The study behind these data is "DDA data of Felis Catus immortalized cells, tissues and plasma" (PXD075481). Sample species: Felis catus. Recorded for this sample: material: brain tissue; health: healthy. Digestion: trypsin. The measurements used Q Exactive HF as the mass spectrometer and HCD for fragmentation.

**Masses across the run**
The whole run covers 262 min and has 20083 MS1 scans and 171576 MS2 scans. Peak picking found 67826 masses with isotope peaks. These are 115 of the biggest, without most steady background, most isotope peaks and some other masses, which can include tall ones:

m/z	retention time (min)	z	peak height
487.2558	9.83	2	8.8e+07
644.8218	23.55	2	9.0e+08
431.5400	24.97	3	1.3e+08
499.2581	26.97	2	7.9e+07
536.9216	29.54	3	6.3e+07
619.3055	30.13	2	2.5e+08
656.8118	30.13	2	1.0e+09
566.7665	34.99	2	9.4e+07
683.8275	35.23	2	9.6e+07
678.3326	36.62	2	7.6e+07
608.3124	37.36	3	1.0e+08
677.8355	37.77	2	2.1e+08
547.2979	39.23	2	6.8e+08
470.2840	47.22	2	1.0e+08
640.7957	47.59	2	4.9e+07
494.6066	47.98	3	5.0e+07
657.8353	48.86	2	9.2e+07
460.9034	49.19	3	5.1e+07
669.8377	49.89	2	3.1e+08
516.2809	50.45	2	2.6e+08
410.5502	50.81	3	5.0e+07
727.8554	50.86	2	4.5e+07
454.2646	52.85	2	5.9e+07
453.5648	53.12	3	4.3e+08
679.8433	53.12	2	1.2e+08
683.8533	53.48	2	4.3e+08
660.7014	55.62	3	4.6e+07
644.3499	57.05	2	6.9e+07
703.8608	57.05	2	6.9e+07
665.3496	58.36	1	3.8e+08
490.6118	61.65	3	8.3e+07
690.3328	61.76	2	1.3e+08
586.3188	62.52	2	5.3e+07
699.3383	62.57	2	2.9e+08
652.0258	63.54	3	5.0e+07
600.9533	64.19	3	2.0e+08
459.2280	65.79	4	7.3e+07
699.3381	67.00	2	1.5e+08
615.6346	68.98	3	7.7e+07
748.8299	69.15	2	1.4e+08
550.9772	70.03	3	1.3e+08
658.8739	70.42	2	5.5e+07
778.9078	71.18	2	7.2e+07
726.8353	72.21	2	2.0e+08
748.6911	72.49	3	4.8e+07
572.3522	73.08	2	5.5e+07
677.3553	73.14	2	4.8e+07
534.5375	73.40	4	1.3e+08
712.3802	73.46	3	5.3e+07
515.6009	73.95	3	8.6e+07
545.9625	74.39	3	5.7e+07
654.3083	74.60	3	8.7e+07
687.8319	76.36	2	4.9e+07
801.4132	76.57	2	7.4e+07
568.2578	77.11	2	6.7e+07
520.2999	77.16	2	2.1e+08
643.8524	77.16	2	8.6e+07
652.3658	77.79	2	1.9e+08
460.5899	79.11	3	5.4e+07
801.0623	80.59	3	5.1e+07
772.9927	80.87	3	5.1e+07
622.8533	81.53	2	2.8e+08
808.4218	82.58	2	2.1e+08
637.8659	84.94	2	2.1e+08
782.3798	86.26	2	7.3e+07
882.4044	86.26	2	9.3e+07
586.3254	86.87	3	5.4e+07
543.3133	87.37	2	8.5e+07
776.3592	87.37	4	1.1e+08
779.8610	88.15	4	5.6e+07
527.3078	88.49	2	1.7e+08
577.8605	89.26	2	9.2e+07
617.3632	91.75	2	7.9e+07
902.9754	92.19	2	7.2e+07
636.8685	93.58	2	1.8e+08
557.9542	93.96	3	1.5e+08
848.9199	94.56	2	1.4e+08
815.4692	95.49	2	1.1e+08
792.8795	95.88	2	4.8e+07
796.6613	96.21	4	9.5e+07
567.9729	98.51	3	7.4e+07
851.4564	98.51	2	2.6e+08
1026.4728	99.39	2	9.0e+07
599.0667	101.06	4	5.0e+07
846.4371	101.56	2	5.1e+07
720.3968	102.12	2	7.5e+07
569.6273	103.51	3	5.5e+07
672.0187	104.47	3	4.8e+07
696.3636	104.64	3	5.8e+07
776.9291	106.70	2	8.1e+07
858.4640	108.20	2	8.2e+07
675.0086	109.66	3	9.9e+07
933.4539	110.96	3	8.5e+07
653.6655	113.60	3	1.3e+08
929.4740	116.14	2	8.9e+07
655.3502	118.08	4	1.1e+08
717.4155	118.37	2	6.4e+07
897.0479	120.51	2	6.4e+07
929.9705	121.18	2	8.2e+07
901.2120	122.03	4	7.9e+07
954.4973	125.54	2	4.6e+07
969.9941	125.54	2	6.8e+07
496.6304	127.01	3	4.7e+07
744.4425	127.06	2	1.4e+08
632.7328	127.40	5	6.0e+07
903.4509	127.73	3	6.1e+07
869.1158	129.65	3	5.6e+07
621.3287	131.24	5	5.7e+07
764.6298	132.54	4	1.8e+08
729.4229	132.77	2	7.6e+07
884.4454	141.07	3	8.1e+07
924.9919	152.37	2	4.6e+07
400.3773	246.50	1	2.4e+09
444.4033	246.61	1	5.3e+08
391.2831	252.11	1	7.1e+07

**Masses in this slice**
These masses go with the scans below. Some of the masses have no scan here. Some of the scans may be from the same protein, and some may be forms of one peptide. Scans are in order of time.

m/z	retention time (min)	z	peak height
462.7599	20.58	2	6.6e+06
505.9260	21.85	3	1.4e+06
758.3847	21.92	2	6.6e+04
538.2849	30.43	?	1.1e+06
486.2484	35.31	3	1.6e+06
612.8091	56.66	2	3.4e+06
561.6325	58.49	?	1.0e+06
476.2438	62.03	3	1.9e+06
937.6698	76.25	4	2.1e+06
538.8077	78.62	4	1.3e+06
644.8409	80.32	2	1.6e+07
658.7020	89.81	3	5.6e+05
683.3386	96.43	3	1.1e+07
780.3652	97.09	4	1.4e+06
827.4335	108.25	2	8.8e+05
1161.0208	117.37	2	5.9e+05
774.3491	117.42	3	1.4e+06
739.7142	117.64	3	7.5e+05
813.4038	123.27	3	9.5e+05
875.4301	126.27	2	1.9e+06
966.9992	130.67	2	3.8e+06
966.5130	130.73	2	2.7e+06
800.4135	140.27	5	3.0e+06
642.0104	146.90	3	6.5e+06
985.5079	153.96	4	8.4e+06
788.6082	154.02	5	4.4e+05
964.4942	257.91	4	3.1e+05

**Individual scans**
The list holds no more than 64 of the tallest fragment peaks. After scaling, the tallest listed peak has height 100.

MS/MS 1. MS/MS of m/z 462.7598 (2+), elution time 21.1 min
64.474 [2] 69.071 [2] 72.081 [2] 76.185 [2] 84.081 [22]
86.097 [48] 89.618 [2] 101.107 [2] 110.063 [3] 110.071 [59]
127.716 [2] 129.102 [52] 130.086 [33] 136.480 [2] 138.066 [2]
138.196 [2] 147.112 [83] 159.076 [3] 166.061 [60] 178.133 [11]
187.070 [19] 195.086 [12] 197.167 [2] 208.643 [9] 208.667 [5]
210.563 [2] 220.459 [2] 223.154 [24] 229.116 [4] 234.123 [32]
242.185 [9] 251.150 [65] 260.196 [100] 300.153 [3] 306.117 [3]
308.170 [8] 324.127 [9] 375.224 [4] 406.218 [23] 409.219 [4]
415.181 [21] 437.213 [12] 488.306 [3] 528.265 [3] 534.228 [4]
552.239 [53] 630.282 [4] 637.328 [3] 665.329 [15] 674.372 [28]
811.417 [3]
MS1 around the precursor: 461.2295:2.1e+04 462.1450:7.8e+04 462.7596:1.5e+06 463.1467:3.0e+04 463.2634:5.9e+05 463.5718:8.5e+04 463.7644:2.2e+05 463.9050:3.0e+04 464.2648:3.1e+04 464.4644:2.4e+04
Fragment matches: 147.112 y1 +K; 260.196 y2 +I; 375.224 y3 +D; 488.306 y4 +I; 674.372 y6 +GE; 406.218 y7(2+) +H; 251.150 b2 +IH; 308.170 b3 +G; 437.213 b4 +E; 665.329 b6 +ID; 129.102 y1-H2O; 130.086 y1-NH3; 242.185 y2-H2O; 223.154 a2; 409.219 a4; 637.328 a6; 159.076 internal GE-CO; 187.070 internal GE; 195.086 internal HG; 229.116 internal ID; 300.153 internal GEI; 306.117 internal HGE-H2O; 324.127 internal HGE; 415.181 internal GEID; 84.081 imm K-NH3; 86.097 imm L/I; 101.107 imm K; 110.071 imm H
Rank 1: IHGEIDIK
Confidence: 99%

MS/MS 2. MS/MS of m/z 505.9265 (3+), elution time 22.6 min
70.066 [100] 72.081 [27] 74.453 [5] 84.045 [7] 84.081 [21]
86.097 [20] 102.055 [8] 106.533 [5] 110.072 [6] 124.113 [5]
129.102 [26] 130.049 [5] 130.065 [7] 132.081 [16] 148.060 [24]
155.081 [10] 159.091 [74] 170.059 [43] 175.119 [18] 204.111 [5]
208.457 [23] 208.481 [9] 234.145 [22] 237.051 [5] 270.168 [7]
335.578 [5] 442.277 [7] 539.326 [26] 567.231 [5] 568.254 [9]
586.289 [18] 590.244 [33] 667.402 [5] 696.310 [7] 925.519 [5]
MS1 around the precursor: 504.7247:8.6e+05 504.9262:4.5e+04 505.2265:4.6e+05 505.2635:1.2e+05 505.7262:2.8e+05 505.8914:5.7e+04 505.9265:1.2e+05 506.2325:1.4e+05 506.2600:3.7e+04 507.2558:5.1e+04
Fragment matches: 175.119 y1 +R; 442.277 y4 +PLG; 539.326 y5 +P; 270.168 y5(2+); 667.402 y7 +GA; 568.254 b6; 586.289 b13(2+); 70.066 imm P; 84.045 imm Q-NH3; 86.097 imm L/I; 110.072 imm H
Rank 1: GSHGQTPSPGAPPLGR
Confidence: 90%

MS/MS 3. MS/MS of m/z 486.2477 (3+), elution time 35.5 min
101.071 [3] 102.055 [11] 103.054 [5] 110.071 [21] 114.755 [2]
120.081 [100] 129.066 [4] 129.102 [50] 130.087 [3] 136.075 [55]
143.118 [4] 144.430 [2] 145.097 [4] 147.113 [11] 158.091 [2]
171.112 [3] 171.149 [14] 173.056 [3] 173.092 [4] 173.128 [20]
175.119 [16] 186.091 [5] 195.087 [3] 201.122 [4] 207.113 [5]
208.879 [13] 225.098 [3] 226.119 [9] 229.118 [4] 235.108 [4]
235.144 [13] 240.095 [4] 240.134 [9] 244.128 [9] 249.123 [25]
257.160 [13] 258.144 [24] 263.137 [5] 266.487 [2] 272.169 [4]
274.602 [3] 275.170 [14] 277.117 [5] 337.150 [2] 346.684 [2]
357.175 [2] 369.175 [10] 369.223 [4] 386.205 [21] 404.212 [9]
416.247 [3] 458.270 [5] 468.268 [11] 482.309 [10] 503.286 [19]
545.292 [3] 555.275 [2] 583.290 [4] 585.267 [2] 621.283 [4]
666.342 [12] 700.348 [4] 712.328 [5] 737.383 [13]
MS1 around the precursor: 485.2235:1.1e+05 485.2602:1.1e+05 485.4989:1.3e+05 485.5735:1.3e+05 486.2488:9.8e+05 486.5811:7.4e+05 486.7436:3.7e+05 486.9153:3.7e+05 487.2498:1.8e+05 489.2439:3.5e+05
Fragment matches: 147.113 y1 +K; 275.170 y2 +Q; 404.212 y3 +E; 503.286 y4 +V; 666.342 y5 +Y; 737.383 y6 +A; 277.117 b2 +FE; 621.283 b5 +DKT; 129.102 y1-H2O; 130.087 y1-NH3; 257.160 y2-H2O; 258.144 y2-NH3; 386.205 y3-H2O; 249.123 a2; 143.118 internal VA-CO; 171.112 internal VA; 173.128 internal TV-CO; 201.122 internal TV; 207.113 internal AY-CO; 229.118 internal VE; 235.108 internal AY; 235.144 internal YV-CO; 244.128 internal DK; 263.137 internal YV; 357.175 internal VEQ; 101.071 imm Q; 102.055 imm E; 120.081 imm F; 136.075 imm Y
Rank 1: FEDKTVAYVEQK
Confidence: 99%

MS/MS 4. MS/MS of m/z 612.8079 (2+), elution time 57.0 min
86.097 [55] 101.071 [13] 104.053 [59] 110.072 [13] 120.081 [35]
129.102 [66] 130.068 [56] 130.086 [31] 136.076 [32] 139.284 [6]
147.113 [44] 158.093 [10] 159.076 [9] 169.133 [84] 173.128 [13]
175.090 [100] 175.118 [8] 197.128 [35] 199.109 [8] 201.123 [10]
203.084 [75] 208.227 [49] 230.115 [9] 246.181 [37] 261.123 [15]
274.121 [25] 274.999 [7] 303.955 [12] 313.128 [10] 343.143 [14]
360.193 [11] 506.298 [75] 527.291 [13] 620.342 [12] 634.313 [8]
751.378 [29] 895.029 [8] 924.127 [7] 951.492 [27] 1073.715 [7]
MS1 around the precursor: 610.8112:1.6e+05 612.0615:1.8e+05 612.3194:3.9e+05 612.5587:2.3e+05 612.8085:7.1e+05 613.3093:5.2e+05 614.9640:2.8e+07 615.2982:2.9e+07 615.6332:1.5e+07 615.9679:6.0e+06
Fragment matches: 147.113 y1 +K; 246.181 y2 +V; 506.298 y4 +PY; 620.342 y5 +N; 751.378 y6 +M; 951.492 y8 +SI; 203.084 b2 +MA; 274.121 b3 +A; 129.102 y1-H2O; 130.086 y1-NH3; 343.143 b4-H2O; 175.090 a2; 159.076 internal AS; 173.128 internal SI-CO; 201.123 internal SI; 230.115 internal AAS; 261.123 internal PY; 360.193 internal PYV; 86.097 imm L/I; 104.053 imm M; 136.076 imm Y
Rank 1: MAASIMNPYVK
Confidence: 99%

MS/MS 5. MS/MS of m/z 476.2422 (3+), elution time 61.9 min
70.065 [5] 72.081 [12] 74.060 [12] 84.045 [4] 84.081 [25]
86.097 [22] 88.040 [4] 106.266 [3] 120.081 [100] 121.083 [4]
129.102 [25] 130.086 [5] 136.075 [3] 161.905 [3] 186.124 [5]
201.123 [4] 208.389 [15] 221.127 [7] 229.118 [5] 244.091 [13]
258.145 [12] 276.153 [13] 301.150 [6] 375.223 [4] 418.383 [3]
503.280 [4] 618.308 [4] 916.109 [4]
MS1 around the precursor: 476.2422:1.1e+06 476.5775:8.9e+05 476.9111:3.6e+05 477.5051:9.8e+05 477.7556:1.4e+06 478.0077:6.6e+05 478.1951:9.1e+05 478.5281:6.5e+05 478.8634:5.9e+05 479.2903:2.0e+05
Fragment matches: 74.060 y1(2+) +K; 276.153 y2 +E; 375.223 y3 +V; 503.280 y5 +GA; 618.308 y6 +D; 186.124 b2 +GK; 301.150 b3 +D; 129.102 y1-H2O; 130.086 y1-NH3; 258.145 y2-H2O; 201.123 internal DI-CO; 229.118 internal DI; 244.091 internal DGA; 72.081 imm V; 84.045 imm E-H2O; 84.081 imm K-NH3; 86.097 imm L/I; 88.040 imm D; 120.081 imm F; 121.083 imm F+i
Rank 1: GKDIFTFDGAVEK
Confidence: 99%

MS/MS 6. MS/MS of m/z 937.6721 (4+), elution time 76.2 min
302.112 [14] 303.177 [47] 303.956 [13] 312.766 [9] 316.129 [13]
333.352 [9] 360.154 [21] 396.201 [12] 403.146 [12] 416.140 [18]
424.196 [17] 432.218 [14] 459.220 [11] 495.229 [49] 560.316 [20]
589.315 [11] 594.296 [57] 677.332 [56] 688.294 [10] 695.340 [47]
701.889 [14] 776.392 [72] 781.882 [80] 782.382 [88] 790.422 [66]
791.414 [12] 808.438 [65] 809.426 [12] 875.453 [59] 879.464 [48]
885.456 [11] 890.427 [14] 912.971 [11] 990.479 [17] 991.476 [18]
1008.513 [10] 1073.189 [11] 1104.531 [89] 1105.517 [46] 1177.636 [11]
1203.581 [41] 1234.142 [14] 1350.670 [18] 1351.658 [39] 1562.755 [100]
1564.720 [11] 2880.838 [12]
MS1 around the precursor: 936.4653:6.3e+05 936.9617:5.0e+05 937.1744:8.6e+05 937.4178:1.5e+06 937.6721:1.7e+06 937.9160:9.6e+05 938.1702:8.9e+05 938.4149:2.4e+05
Fragment matches: 303.177 y2 +QR; 432.218 y3 +E; 560.316 y4 +K; 776.392 y6 +SE; 875.453 y7 +V; 990.479 y8 +D; 1104.531 y9 +N; 1203.581 y10 +V; 1350.670 y11 +F; 1562.755 y13 +PD; 781.882 y13(2+); 424.196 b5; 495.229 b6 +A; 594.296 b7 +V; 695.340 b8 +T; 808.438 b9 +I; 879.464 b10 +A; 677.332 b8-H2O; 790.422 b9-H2O; 1105.517 b12-NH3; 396.201 a5; 302.112 internal DW; 316.129 internal WE; 360.154 internal PDF; 416.140 internal QDDG; 459.220 internal PDFV; 688.294 internal PDFVND; 782.382 y13(2+)+i; 991.476 y8+i
Rank 1: ASAGHAVTIAQDDGGADDWETDPDFVNDVSEKEQR isolated at M+2
Confidence: 80%
Could also be: ASAGHAVTIAQ(+0.98)DDGGADDWETDPDFVNDVSEKEQR isolated at M+1 (5%)

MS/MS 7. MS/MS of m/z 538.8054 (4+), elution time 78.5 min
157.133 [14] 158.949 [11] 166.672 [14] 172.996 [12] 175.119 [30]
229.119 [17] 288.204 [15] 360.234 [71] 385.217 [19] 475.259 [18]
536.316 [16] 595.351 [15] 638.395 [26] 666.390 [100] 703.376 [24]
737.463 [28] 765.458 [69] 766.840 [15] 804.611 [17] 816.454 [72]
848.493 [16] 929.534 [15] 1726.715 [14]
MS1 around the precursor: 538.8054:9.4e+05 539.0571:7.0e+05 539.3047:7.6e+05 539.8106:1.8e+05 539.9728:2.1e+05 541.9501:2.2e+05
Fragment matches: 175.119 y1 +R; 360.234 y3 +GK; 475.259 y4 +N(+0.98); 703.376 y6 +EV; 816.454 y7 +I; 929.534 y8 +I; 385.217 b3 +DRL; 595.351 b5 +PL; 666.390 b6 +A; 765.458 b7 +V; 638.395 a6; 737.463 a7; 229.119 internal EV
Rank 1: DRLPLAVVGSNTIIEVN(+0.98)GKR
Confidence: 99%

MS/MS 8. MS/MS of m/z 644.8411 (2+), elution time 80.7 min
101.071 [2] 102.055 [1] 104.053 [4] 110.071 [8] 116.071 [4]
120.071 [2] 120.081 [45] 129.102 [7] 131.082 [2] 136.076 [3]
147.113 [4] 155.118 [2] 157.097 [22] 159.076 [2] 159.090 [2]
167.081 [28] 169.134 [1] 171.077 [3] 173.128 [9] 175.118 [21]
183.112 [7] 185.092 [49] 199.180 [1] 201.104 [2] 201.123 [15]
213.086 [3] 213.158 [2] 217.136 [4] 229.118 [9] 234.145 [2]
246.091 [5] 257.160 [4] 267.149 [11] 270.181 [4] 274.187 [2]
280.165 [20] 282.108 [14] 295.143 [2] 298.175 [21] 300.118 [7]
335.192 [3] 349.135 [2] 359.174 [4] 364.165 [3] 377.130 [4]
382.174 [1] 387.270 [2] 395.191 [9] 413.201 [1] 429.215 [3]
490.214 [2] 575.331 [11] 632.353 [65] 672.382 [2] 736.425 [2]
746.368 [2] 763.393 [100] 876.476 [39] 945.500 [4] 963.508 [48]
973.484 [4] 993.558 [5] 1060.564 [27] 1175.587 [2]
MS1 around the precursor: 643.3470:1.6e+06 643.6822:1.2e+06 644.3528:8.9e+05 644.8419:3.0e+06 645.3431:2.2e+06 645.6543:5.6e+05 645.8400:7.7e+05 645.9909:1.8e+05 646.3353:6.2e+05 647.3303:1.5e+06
Fragment matches: 175.118 y1 +R; 274.187 y2 +V; 387.270 y3 +I; 575.331 y5 +GM; 632.353 y6 +G; 763.393 y7 +M; 876.476 y8 +I; 963.508 y9 +S; 1060.564 y10 +P; 1175.587 y11 +D; 229.118 b2 +ID; 413.201 b4 +PS; 257.160 y2-NH3; 746.368 y7-NH3; 945.500 y9-H2O; 395.191 b4-H2O; 201.123 a2; 298.175 a3; 157.097 internal PS-CO; 167.081 internal PS-H2O; 185.092 internal PS; 213.086 internal DP; 213.158 internal IV; 246.091 internal MGG; 282.108 internal DPS-H2O; 300.118 internal DPS; 359.174 internal IMGG; 377.130 internal MGGM; 429.215 internal PSIM; 104.053 imm M
Rank 1: IDPSIMGGMIVR
Confidence: 99%

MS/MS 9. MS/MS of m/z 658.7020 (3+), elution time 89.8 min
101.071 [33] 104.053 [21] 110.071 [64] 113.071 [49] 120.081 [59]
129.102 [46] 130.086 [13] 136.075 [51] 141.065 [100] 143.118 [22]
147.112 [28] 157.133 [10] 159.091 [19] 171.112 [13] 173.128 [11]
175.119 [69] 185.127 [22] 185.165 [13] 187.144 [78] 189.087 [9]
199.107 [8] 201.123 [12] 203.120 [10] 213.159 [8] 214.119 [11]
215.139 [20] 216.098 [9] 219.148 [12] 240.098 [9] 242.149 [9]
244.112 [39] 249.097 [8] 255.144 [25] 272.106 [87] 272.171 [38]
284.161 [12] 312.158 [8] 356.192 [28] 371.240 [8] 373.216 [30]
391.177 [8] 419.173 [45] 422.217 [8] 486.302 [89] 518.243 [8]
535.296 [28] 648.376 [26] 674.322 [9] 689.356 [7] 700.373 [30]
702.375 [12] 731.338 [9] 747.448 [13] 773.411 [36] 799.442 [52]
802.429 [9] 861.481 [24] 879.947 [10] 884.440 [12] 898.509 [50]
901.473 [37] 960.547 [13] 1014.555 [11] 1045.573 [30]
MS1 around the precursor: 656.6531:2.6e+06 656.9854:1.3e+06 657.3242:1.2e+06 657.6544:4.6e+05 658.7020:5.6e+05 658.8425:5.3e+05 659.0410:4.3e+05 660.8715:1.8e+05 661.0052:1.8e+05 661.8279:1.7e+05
Fragment matches: 175.119 y1 +R; 373.216 y3 +PT; 486.302 y4 +L; 702.375 y6 +TD; 773.411 y7 +A; 901.473 y8 +Q; 1014.555 y9 +L; 422.217 b4; 535.296 b5 +L; 648.376 b6 +I; 747.448 b7 +V; 861.481 b8 +N; 960.547 b9 +V; 356.192 y3-NH3; 884.440 y8-NH3; 129.102 a2; 101.071 imm Q; 110.071 imm H
Rank 1: VGHQLIVNVLQATDLPTR
Confidence: 98%

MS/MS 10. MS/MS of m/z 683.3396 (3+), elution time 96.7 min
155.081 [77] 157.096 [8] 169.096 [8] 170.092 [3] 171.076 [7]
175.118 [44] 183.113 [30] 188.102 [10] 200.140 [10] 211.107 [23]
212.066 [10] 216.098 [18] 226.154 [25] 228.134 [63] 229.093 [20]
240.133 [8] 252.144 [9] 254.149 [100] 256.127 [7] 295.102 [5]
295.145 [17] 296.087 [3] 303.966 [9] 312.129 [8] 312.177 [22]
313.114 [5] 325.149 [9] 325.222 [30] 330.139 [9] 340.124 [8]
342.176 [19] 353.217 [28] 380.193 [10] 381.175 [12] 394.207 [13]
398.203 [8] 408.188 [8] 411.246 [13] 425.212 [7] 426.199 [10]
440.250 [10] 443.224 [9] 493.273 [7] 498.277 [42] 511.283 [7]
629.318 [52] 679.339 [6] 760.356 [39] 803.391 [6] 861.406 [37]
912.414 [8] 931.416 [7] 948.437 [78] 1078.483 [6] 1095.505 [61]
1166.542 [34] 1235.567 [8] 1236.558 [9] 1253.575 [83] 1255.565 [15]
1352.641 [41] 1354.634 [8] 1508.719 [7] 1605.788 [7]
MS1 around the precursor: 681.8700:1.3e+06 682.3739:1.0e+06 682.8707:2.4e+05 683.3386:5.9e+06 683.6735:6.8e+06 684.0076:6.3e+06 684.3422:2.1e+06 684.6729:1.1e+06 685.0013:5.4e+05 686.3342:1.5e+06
Fragment matches: 175.118 y1 +R; 312.177 y2 +H; 411.246 y3 +V; 498.277 y4 +S; 629.318 y5 +M; 760.356 y6 +M; 861.406 y7 +T; 948.437 y8 +S; 1095.505 y9 +F; 1166.542 y10 +A; 1253.575 y11 +S; 1352.641 y12 +V; 1508.719 y14 +GV; 1605.788 y15 +P; 803.391 y15(2+); 228.134 b2 +LN; 342.176 b3 +N; 443.224 b4 +T; 931.416 y8-NH3; 1078.483 y9-NH3; 1235.567 y11-H2O; 1236.558 y11-NH3; 211.107 b2-NH3; 325.149 b3-NH3; 425.212 b4-H2O; 426.199 b4-NH3; 679.339 b7-NH3; 200.140 a2; 155.081 internal PG; 157.096 internal GV; 188.102 internal NT-CO; 216.098 internal NT; 229.093 internal NN; 254.149 internal PGV; 256.127 internal TPG; 312.129 internal NNT-H2O; 330.139 internal NNT; 353.217 internal PGVV; 440.250 internal PGVVS; 511.283 internal PGVVSA
Rank 1: LNNTPGVVSAFSTMMSVHR
Confidence: 99%

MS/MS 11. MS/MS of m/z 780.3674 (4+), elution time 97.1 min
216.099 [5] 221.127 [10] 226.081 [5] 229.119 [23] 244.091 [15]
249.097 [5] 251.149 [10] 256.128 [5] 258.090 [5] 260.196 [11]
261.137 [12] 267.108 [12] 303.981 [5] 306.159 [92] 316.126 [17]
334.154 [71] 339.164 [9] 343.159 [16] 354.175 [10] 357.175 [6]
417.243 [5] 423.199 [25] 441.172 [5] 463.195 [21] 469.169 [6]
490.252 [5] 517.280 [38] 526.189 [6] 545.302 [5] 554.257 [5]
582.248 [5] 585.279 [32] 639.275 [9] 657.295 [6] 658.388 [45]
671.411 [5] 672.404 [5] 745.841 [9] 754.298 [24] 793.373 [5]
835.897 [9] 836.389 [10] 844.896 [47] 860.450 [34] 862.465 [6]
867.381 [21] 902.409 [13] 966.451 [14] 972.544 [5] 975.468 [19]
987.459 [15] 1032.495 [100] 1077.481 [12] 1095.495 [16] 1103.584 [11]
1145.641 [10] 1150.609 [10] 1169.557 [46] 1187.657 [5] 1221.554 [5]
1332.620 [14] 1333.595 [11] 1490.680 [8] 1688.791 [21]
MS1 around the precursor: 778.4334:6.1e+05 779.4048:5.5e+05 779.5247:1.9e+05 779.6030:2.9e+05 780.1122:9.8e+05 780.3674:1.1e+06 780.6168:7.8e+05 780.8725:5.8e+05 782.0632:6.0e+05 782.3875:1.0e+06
Fragment matches: -
Rank 1: unidentified

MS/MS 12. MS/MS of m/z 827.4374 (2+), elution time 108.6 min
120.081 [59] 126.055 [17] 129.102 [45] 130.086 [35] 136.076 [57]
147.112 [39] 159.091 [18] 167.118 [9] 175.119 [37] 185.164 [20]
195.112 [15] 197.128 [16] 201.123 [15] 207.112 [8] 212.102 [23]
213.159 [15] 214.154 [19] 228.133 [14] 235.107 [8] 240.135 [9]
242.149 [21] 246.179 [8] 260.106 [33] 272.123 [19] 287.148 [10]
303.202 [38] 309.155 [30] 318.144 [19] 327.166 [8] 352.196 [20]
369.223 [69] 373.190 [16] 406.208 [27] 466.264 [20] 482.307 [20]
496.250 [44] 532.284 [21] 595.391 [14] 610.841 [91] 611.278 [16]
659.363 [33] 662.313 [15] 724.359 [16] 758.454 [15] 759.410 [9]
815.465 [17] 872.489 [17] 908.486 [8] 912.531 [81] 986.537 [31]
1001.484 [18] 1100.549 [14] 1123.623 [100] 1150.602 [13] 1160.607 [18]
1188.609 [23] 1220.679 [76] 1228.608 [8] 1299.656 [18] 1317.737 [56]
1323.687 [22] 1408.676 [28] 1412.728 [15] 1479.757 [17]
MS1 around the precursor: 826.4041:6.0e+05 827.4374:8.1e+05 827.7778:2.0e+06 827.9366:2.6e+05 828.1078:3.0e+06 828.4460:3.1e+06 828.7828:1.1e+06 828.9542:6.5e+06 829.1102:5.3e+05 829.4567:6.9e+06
Fragment matches: 147.112 y1 +K; 246.179 y2 +V; 303.202 y3 +G; 466.264 y4 +Y; 532.284 b4; 759.410 b6 +NL; 872.489 b7 +L; 986.537 b8 +N; 1188.609 b10 +MA; 129.102 y1-H2O; 130.086 y1-NH3; 287.148 b2-NH3; 1100.549 b9-NH3; 120.081 imm F; 136.076 imm Y
Rank 1: FRLDNLLNMAYGVK
Confidence: 99%
Probable second peptide in the scan: FSTSGLSISGLNPPPNPGYLLPPR/3 at m/z 827.78, with 175.119 y1; 235.107 b2; 369.223 y3; 482.307 y4; 595.391 y5; 758.454 y6; 1123.623 y10

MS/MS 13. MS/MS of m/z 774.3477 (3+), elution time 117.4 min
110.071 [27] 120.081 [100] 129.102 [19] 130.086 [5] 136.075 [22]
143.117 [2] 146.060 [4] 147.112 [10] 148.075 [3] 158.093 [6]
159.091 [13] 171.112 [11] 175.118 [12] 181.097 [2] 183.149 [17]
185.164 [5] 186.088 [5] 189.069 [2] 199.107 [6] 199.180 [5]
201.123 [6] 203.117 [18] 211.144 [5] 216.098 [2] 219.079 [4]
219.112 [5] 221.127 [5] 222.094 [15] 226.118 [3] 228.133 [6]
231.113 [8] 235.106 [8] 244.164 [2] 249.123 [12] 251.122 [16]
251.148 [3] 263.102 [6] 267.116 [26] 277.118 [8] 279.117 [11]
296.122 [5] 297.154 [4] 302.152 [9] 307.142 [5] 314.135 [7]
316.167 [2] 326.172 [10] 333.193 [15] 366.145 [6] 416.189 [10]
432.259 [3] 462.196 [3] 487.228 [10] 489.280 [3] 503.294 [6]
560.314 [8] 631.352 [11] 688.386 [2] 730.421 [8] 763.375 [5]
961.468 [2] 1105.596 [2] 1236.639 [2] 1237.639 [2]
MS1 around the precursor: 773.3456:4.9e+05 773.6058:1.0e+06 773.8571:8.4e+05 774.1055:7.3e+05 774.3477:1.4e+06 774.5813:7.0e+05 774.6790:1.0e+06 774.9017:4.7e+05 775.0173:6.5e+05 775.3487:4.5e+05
Fragment matches: 147.112 y1 +K; 333.193 y2 +W; 432.259 y3 +V; 503.294 y4 +A; 763.375 y6 +ME; 279.117 b2 +FM; 129.102 y1-H2O; 130.086 y1-NH3; 316.167 y2-NH3; 251.122 a2; 296.122 internal PTD-H2O; 314.135 internal PTD; 366.145 internal SMF; 120.081 imm F; 159.091 imm W
Rank 1: FMVQSMFAPTDTSDMEAVWK
Confidence: 90%

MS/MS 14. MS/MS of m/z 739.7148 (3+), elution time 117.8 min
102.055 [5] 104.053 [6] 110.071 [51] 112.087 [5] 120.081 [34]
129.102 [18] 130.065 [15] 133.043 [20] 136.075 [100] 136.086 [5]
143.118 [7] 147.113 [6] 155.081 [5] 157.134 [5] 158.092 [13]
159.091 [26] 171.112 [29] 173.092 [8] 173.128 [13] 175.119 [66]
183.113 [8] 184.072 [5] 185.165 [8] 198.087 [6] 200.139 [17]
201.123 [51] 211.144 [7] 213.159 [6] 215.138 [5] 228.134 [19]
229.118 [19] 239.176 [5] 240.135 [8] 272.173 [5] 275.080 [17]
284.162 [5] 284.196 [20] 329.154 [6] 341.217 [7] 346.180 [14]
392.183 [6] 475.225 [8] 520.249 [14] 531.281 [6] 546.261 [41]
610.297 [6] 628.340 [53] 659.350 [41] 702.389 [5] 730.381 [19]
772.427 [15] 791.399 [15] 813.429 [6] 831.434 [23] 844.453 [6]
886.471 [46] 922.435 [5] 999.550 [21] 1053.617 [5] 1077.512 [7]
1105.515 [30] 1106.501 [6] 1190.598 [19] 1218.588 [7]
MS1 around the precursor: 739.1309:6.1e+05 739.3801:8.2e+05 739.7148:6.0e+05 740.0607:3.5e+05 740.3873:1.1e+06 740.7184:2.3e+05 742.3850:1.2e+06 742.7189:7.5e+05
Fragment matches: 175.119 y1 +R; 346.180 y3 +NG; 475.225 y4 +E; 546.261 y5 +A; 659.350 y6 +L; 772.427 y7 +L; 886.471 y8 +N; 999.550 y9 +I; 520.249 b4; 730.381 b6 +PL; 831.434 b7 +T; 1105.515 b9 +C(+57.02)N; 1218.588 b10 +L; 158.092 y1-NH3; 329.154 y3-NH3; 813.429 b7-H2O; 102.055 a1; 702.389 a6; 1077.512 a9; 1190.598 a10; 341.217 internal NLI; 112.087 imm R-NH3; 120.081 imm F; 133.043 imm C(cam)
Rank 1: ERFSPLTC(+57.02)NLINLLAENGR
Confidence: 99%

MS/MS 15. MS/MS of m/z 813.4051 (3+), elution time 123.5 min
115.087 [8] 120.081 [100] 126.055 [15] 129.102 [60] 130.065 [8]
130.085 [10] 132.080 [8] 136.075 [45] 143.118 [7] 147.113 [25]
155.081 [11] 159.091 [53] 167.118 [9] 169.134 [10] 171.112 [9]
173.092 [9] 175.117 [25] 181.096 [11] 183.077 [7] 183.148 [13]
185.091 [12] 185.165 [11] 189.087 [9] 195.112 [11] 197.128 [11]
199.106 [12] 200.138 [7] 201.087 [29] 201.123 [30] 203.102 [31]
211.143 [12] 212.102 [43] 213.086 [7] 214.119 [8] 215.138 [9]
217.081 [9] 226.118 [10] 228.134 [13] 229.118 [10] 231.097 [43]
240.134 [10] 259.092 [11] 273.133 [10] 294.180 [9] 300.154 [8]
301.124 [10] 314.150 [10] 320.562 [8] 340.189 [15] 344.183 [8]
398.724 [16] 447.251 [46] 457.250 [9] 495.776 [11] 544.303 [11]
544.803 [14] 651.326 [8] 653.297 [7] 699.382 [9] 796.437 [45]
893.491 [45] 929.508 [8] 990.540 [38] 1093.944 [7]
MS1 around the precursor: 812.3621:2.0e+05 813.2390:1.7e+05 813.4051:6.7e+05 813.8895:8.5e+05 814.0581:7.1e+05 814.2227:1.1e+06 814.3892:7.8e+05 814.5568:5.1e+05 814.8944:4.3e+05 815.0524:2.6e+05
Fragment matches: 175.117 y1 +R; 181.096 y3(2+) +AD; 699.382 y6 +PLQ; 796.437 y7 +P; 398.724 y7(2+); 893.491 y8 +P; 447.251 y8(2+); 990.540 y9 +P; 495.776 y9(2+); 544.303 y10(2+) +P; 136.075 imm Y; 544.803 y10(2+)+i
Rank 1: LRM(+15.99)LYRDC(+57.02)ARPPPPPLQADR
Confidence: 90%

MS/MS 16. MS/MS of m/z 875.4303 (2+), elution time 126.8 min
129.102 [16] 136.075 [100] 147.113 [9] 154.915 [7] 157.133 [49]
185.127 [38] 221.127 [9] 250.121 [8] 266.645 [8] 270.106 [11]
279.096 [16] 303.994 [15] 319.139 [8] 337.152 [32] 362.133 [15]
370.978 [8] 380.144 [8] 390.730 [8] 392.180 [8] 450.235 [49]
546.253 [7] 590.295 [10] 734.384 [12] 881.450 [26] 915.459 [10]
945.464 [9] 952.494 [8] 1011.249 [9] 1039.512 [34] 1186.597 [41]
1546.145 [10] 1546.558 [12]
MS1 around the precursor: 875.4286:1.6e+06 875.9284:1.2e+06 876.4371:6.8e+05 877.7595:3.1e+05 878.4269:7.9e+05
Fragment matches: 147.113 y1 +K; 250.121 y2 +C; 337.152 y3 +S; 450.235 y4 +L; 734.384 y7 +GNI; 881.450 y8 +F; 952.494 y9 +A; 1039.512 y10 +S; 1186.597 y11 +F; 185.127 b2 +AL; 129.102 y1-H2O; 319.139 y3-H2O; 546.253 b5-H2O; 157.133 a2; 279.096 internal YD; 362.133 internal YDT-H2O; 380.144 internal YDT; 392.180 internal LYD; 136.075 imm Y
Rank 1: ALYDTFSAFGNILSCK
Confidence: 99%

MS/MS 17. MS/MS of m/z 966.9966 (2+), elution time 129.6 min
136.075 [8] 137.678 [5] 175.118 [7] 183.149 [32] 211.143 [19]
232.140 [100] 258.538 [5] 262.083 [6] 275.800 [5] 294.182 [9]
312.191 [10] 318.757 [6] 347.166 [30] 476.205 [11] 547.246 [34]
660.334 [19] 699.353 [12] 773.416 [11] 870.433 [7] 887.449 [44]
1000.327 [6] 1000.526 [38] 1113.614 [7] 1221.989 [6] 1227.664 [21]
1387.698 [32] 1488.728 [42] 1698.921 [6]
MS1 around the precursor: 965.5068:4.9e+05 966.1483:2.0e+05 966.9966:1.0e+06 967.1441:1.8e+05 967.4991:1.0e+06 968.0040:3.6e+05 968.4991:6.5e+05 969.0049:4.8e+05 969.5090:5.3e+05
Fragment matches: 175.118 y1 +R; 232.140 y2 +G; 347.166 y3 +N(+0.98); 476.205 y4 +E; 547.246 y5 +A; 660.334 y6 +L; 773.416 y7 +L; 887.449 y8 +N; 1000.526 y9 +I; 1113.614 y10 +L; 1227.664 y11 +N; 1387.698 y12 +C(+57.02); 1488.728 y13 +T; 870.433 y8-NH3; 183.149 internal PL-CO; 211.143 internal PL; 262.083 internal TC(+57.02); 294.182 internal PLT-H2O; 312.191 internal PLT
Rank 1: FSPLTC(+57.02)NLINLLAEN(+0.98)GR
Confidence: 99%

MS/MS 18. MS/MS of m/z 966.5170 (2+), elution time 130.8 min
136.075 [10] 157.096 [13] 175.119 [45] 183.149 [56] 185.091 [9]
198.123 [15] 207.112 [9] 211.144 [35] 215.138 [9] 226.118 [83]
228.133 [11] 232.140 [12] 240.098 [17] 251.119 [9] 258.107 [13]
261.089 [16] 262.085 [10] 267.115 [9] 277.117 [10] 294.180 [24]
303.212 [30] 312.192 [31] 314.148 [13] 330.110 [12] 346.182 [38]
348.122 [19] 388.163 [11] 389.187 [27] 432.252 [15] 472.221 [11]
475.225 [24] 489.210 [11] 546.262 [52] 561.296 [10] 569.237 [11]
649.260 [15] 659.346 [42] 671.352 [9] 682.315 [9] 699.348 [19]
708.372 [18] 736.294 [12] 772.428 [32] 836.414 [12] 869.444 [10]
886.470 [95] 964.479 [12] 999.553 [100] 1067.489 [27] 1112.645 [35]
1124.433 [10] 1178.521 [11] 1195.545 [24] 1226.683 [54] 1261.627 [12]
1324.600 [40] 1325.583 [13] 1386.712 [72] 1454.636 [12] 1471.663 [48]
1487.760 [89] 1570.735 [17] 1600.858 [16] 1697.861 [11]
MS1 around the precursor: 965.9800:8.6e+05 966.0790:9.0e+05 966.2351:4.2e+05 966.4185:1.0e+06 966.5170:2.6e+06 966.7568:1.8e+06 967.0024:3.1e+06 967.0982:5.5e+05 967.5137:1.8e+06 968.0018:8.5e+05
Relative to scan 17, the neutral mass is about 0.96 Da lighter. Recurring here: that scan's y1 and y2. Moved by the same mass: scan 17's y8 to 886.470, y9 to 999.553, y10 to 1112.645, y11 to 1226.683, y12 to 1386.712.
Fragment matches: 175.119 y1 +R; 232.140 y2 +G; 346.182 y3 +N; 475.225 y4 +E; 546.262 y5 +A; 659.346 y6 +L; 772.428 y7 +L; 886.470 y8 +N; 999.553 y9 +I; 1112.645 y10 +L; 1226.683 y11 +N; 1386.712 y12 +C(+57.02); 1487.760 y13 +T; 1600.858 y14 +L; 869.444 y8-NH3; 314.148 b3-H2O; 207.112 a2; 157.096 internal SP-CO; 183.149 internal PL-CO; 185.091 internal SP; 211.144 internal PL; 215.138 internal LT; 228.133 internal NL; 262.085 internal TC(+57.02); 294.180 internal PLT-H2O; 312.192 internal PLT; 388.163 internal C(+57.02)NL; 472.221 internal PLTC(+57.02); 489.210 internal LTC(+57.02)N; 699.348 internal PLTC(+57.02)NL
Rank 1: FSPLTC(+57.02)NLINLLAENGR
Confidence: 90%

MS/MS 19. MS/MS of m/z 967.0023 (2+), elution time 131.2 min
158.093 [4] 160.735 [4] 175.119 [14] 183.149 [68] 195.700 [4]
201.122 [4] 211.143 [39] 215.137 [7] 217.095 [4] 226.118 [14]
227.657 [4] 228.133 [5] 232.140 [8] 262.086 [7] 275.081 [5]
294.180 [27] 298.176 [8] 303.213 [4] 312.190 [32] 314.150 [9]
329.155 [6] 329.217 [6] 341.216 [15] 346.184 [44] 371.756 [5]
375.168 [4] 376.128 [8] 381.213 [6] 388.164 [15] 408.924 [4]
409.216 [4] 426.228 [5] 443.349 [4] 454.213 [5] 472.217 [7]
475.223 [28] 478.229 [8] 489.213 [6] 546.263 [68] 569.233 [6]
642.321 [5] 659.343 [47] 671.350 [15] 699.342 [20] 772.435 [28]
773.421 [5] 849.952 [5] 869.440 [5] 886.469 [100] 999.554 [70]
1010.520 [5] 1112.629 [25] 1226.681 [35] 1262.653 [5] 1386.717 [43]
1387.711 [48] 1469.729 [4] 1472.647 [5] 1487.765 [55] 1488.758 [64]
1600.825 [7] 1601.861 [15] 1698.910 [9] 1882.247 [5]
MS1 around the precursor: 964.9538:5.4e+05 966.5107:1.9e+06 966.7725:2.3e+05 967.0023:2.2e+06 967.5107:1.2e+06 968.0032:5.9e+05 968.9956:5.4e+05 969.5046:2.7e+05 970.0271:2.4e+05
Fragment matches: 175.119 y1 +R; 232.140 y2 +G; 346.184 y3 +N; 475.223 y4 +E; 546.263 y5 +A; 659.343 y6 +L; 772.435 y7 +L; 886.469 y8 +N; 999.554 y9 +I; 1112.629 y10 +L; 1226.681 y11 +N; 1386.717 y12 +C(+57.02); 1487.765 y13 +T; 1600.825 y14 +L; 158.093 y1-NH3; 329.155 y3-NH3; 642.321 y6-NH3; 869.440 y8-NH3; 1469.729 y13-H2O; 217.095 b2-H2O; 314.150 b3-H2O; 183.149 internal PL-CO; 211.143 internal PL; 215.137 internal LT; 228.133 internal NL; 262.086 internal TC(+57.02); 275.081 internal C(+57.02)N; 294.180 internal PLT-H2O; 298.176 internal SPL; 312.190 internal PLT; 341.216 internal NLI; 375.168 internal LTC(+57.02); 376.128 internal TC(+57.02)N; 388.164 internal C(+57.02)NL; 489.213 internal LTC(+57.02)N; 1387.711 y12+i; 1488.758 y13+i
Rank 1: FSPLTC(+57.02)NLINLLAENGR isolated at M+1
Confidence: 90%

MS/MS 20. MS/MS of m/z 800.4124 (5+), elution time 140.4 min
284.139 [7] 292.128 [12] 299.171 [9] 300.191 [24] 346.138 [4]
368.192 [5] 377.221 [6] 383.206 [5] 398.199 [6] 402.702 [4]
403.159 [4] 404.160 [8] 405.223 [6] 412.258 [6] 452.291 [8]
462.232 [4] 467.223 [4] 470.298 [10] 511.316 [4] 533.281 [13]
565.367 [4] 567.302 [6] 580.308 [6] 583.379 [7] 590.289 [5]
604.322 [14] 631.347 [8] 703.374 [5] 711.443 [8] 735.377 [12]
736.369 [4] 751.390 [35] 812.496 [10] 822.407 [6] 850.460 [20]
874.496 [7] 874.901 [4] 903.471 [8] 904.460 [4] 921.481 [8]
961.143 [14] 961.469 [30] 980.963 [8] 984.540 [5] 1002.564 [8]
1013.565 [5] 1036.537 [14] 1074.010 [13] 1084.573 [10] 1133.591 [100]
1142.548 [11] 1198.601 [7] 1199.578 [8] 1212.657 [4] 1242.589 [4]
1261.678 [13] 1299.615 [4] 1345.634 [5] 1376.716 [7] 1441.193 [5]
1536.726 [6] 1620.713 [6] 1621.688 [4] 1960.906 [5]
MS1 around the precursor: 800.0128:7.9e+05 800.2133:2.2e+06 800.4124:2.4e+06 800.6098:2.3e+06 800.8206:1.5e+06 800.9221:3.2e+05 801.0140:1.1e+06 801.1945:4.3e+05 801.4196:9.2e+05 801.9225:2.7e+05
Fragment matches: 405.223 y3 +MVR; 533.281 y4 +Q; 604.322 y5 +A; 751.390 y6 +F; 850.460 y7 +V; 1036.537 y8 +W; 1133.591 y9 +P; 567.302 y9(2+); 1261.678 y10 +K; 631.347 y10(2+); 1376.716 y11 +D; 1536.726 y12 +C(+57.02); 1960.906 y15 +YNF; 980.963 y15(2+); 1074.010 y17(2+) +SV; 1142.548 y18(2+) +H; 1242.589 y20(2+) +SL; 1299.615 y21(2+) +N; 1441.193 y24(2+) +PSV; 961.143 y24(3+); 300.191 b3 +SLV; 470.298 b5 +IG; 583.379 b6 +L; 711.443 b7 +Q; 874.496 b8 +Y; 1002.564 b10 +AG; 452.291 b5-H2O; 565.367 b6-H2O; 984.540 b10-H2O; 284.139 internal PW; 292.128 internal QY; 299.171 internal GLQ; 383.206 internal PWV; 398.199 internal PSVN; 404.160 internal C(+57.02)DK; 462.232 internal GLQY
Rank 1: SLVIGLQYAGIPSVNSLHSVYNFC(+57.02)DKPWVFAQMVR isolated at M+2
Confidence: 99%

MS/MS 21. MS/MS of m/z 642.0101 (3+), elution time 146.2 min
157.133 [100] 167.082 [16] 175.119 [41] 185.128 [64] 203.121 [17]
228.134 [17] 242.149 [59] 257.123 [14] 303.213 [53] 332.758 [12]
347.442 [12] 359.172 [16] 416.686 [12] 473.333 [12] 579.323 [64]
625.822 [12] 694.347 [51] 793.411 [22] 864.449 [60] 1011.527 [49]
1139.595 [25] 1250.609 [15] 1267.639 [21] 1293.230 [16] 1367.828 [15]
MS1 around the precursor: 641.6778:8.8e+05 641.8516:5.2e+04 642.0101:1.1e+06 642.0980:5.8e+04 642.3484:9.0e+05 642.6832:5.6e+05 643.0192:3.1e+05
Fragment matches: -
Rank 1: no peptide assigned

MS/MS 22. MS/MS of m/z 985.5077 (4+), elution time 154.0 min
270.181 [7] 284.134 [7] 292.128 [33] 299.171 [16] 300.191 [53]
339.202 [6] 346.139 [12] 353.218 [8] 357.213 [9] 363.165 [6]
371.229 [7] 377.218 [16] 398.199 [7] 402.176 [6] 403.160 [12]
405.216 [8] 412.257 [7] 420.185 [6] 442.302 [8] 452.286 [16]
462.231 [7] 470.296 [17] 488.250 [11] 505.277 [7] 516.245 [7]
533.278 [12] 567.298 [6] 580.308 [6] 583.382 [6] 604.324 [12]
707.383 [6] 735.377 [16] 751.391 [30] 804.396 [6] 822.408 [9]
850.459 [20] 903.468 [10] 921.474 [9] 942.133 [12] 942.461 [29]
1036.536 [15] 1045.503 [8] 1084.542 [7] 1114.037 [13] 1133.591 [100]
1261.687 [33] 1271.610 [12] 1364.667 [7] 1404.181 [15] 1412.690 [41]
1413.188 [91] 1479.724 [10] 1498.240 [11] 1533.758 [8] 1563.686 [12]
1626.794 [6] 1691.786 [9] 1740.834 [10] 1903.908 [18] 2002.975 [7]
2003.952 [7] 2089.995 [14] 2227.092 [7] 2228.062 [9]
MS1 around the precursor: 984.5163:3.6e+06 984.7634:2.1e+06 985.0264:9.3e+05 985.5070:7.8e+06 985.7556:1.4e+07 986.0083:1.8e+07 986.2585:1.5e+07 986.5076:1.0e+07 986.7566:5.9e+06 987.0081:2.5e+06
Fragment matches: 604.324 y5; 751.391 y6 +F; 850.459 y7 +V; 1036.536 y8 +W; 1133.591 y9 +P; 567.298 y9(2+); 1261.687 y10 +K; 1479.724 y12 +CD; 1626.794 y13 +F; 1740.834 y14 +N; 1903.908 y15 +Y; 2002.975 y16 +V; 2089.995 y17 +S; 1045.503 y17(2+); 1114.037 y18(2+) +H; 1412.690 y24(2+); 942.133 y24(3+); 300.191 b3 +SLV; 470.296 b5 +IG; 583.382 b6 +L; 1404.181 y24-NH3(2+); 452.286 b5-H2O; 442.302 a5; 270.181 internal VIG; 292.128 internal QY; 299.171 internal GLQ; 339.202 internal AGIP; 363.165 internal QYA; 405.216 internal LQY; 412.257 internal IGLQ; 420.185 internal QYAG; 462.231 internal GLQY; 942.461 y24(3+)+i; 1413.188 y24(2+)+i
Rank 1: SLVIGLQYAGIPSVNSLHSVYNFCDKPWVFAQMVR
Confidence: 98%

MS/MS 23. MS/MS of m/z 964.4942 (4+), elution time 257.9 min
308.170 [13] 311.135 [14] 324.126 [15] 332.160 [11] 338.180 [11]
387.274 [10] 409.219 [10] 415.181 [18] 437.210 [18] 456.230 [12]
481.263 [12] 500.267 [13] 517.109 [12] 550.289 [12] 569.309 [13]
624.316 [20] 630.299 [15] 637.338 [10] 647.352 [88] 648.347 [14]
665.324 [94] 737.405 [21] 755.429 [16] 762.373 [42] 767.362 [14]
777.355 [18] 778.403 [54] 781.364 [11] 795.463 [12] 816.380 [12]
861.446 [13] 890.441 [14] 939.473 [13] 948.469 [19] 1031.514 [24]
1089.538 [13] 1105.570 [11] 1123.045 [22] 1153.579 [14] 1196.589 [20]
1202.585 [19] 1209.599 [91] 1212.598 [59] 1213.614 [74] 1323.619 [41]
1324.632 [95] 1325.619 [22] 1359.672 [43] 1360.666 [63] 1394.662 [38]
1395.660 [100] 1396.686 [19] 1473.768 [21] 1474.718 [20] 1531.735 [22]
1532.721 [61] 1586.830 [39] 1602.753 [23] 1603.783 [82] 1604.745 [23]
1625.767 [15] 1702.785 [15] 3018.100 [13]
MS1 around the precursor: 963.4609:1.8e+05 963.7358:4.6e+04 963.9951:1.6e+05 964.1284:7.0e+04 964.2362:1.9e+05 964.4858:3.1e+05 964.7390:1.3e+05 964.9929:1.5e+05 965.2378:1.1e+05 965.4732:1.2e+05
Fragment matches: 387.274 y3 +VLR; 647.352 y5 +ME; 762.373 y6 +D; 861.446 y7 +V; 948.469 y8 +S; 1209.599 y11 +GGF; 1323.619 y12 +N; 1394.662 y13 +A; 1531.735 y14 +H; 1602.753 y15 +A; 1123.045 y21(2+); 1196.589 y22(2+) +F; 1360.666 y25(2+) +QAE; 1474.718 y27(2+) +VE; 308.170 b3 +IHG; 437.210 b4 +E; 550.289 b5 +I; 665.324 b6 +D; 778.403 b7 +I; 1031.514 b29(3+); 1153.579 b21-NH3(2+); 409.219 a4; 324.126 internal HGE; 415.181 internal GEID; 1324.632 y12+i; 1395.660 y13+i
Rank 1: IHGEIDIKVEQAEFSDLN(+0.98)LVAHANGGFSVDMEVLR isolated at M+1
Confidence: 45%
Could also be: IHGEIDIKVEQAEFSDLNLVAHANGGFSVDMEVLR isolated at M+2 (35%); IHGEIDIKVEQAEFSDLNLVAHAN(+0.98)GGFSVDMEVLR isolated at M+1 (10%)

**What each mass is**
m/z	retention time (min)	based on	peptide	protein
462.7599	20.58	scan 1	IHGEIDIK	SYN1
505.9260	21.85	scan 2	GSHGQTPSPGAPPLGR	SYN1
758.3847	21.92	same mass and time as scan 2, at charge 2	GSHGQTPSPGAPPLGR	SYN1
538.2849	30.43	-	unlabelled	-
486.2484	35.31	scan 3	FEDKTVAYVEQK	PDIA3
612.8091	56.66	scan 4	MAASIMNPYVK	ATP5PO
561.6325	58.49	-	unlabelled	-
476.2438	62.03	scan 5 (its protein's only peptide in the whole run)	GKDIFTFDGAVEK	CD47 (rests on one peptide)
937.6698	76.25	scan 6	ASAGHAVTIAQDDGGADDWETDPDFVNDVSEKEQR isolated at M+2 (uncertain)	CTTN
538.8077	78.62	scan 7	DRLPLAVVGSNTIIEVN(+0.98)GKR	SEPTIN7
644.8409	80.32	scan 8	IDPSIMGGMIVR	ATP5PO
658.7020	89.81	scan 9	VGHQLIVNVLQATDLPTR	RIMS1
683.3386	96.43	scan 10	LNNTPGVVSAFSTMMSVHR	ATP5PO
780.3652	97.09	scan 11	unlabelled	-
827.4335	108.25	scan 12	FRLDNLLNMAYGVK	ELAVL4
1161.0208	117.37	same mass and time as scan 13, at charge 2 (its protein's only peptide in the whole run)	FMVQSMFAPTDTSDMEAVWK	VAPB (rests on one peptide)
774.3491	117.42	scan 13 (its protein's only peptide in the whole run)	FMVQSMFAPTDTSDMEAVWK	VAPB (rests on one peptide)
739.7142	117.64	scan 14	ERFSPLTC(+57.02)NLINLLAENGR	ATP5PO
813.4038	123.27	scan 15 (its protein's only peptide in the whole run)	LRM(+15.99)LYRDC(+57.02)ARPPPPPLQADR	HECTD4 (rests on one peptide)
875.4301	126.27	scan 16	ALYDTFSAFGNILSCK	PABPC1
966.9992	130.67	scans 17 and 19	FSPLTC(+57.02)NLINLLAEN(+0.98)GR	ATP5PO
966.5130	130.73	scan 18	FSPLTC(+57.02)NLINLLAENGR	ATP5PO
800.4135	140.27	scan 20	SLVIGLQYAGIPSVNSLHSVYNFC(+57.02)DKPWVFAQMVR isolated at M+2	SYN1
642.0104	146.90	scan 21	unlabelled	-
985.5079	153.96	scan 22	SLVIGLQYAGIPSVNSLHSVYNFCDKPWVFAQMVR	SYN1
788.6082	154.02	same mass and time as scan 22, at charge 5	SLVIGLQYAGIPSVNSLHSVYNFCDKPWVFAQMVR	SYN1
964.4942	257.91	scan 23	IHGEIDIKVEQAEFSDLN(+0.98)LVAHANGGFSVDMEVLR isolated at M+1 (uncertain)	SYN1

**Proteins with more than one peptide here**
- Scans 1, 2, 20, 22 and 23: 4 peptides of Synapsin-1 (SYN1, A0ABI7VZJ9). These scans cover residues 135-169, 200-234 and 431-446 of its 706 residues.
- Scans 4, 8, 10, 14, 17, 18 and 19: 5 peptides of ATP synthase peripheral stalk subunit OSCP, mitochondrial (ATP5PO, A0ABI7YNG7). These scans cover residues 74-84, 99-136 and 177-188 of its 214 residues.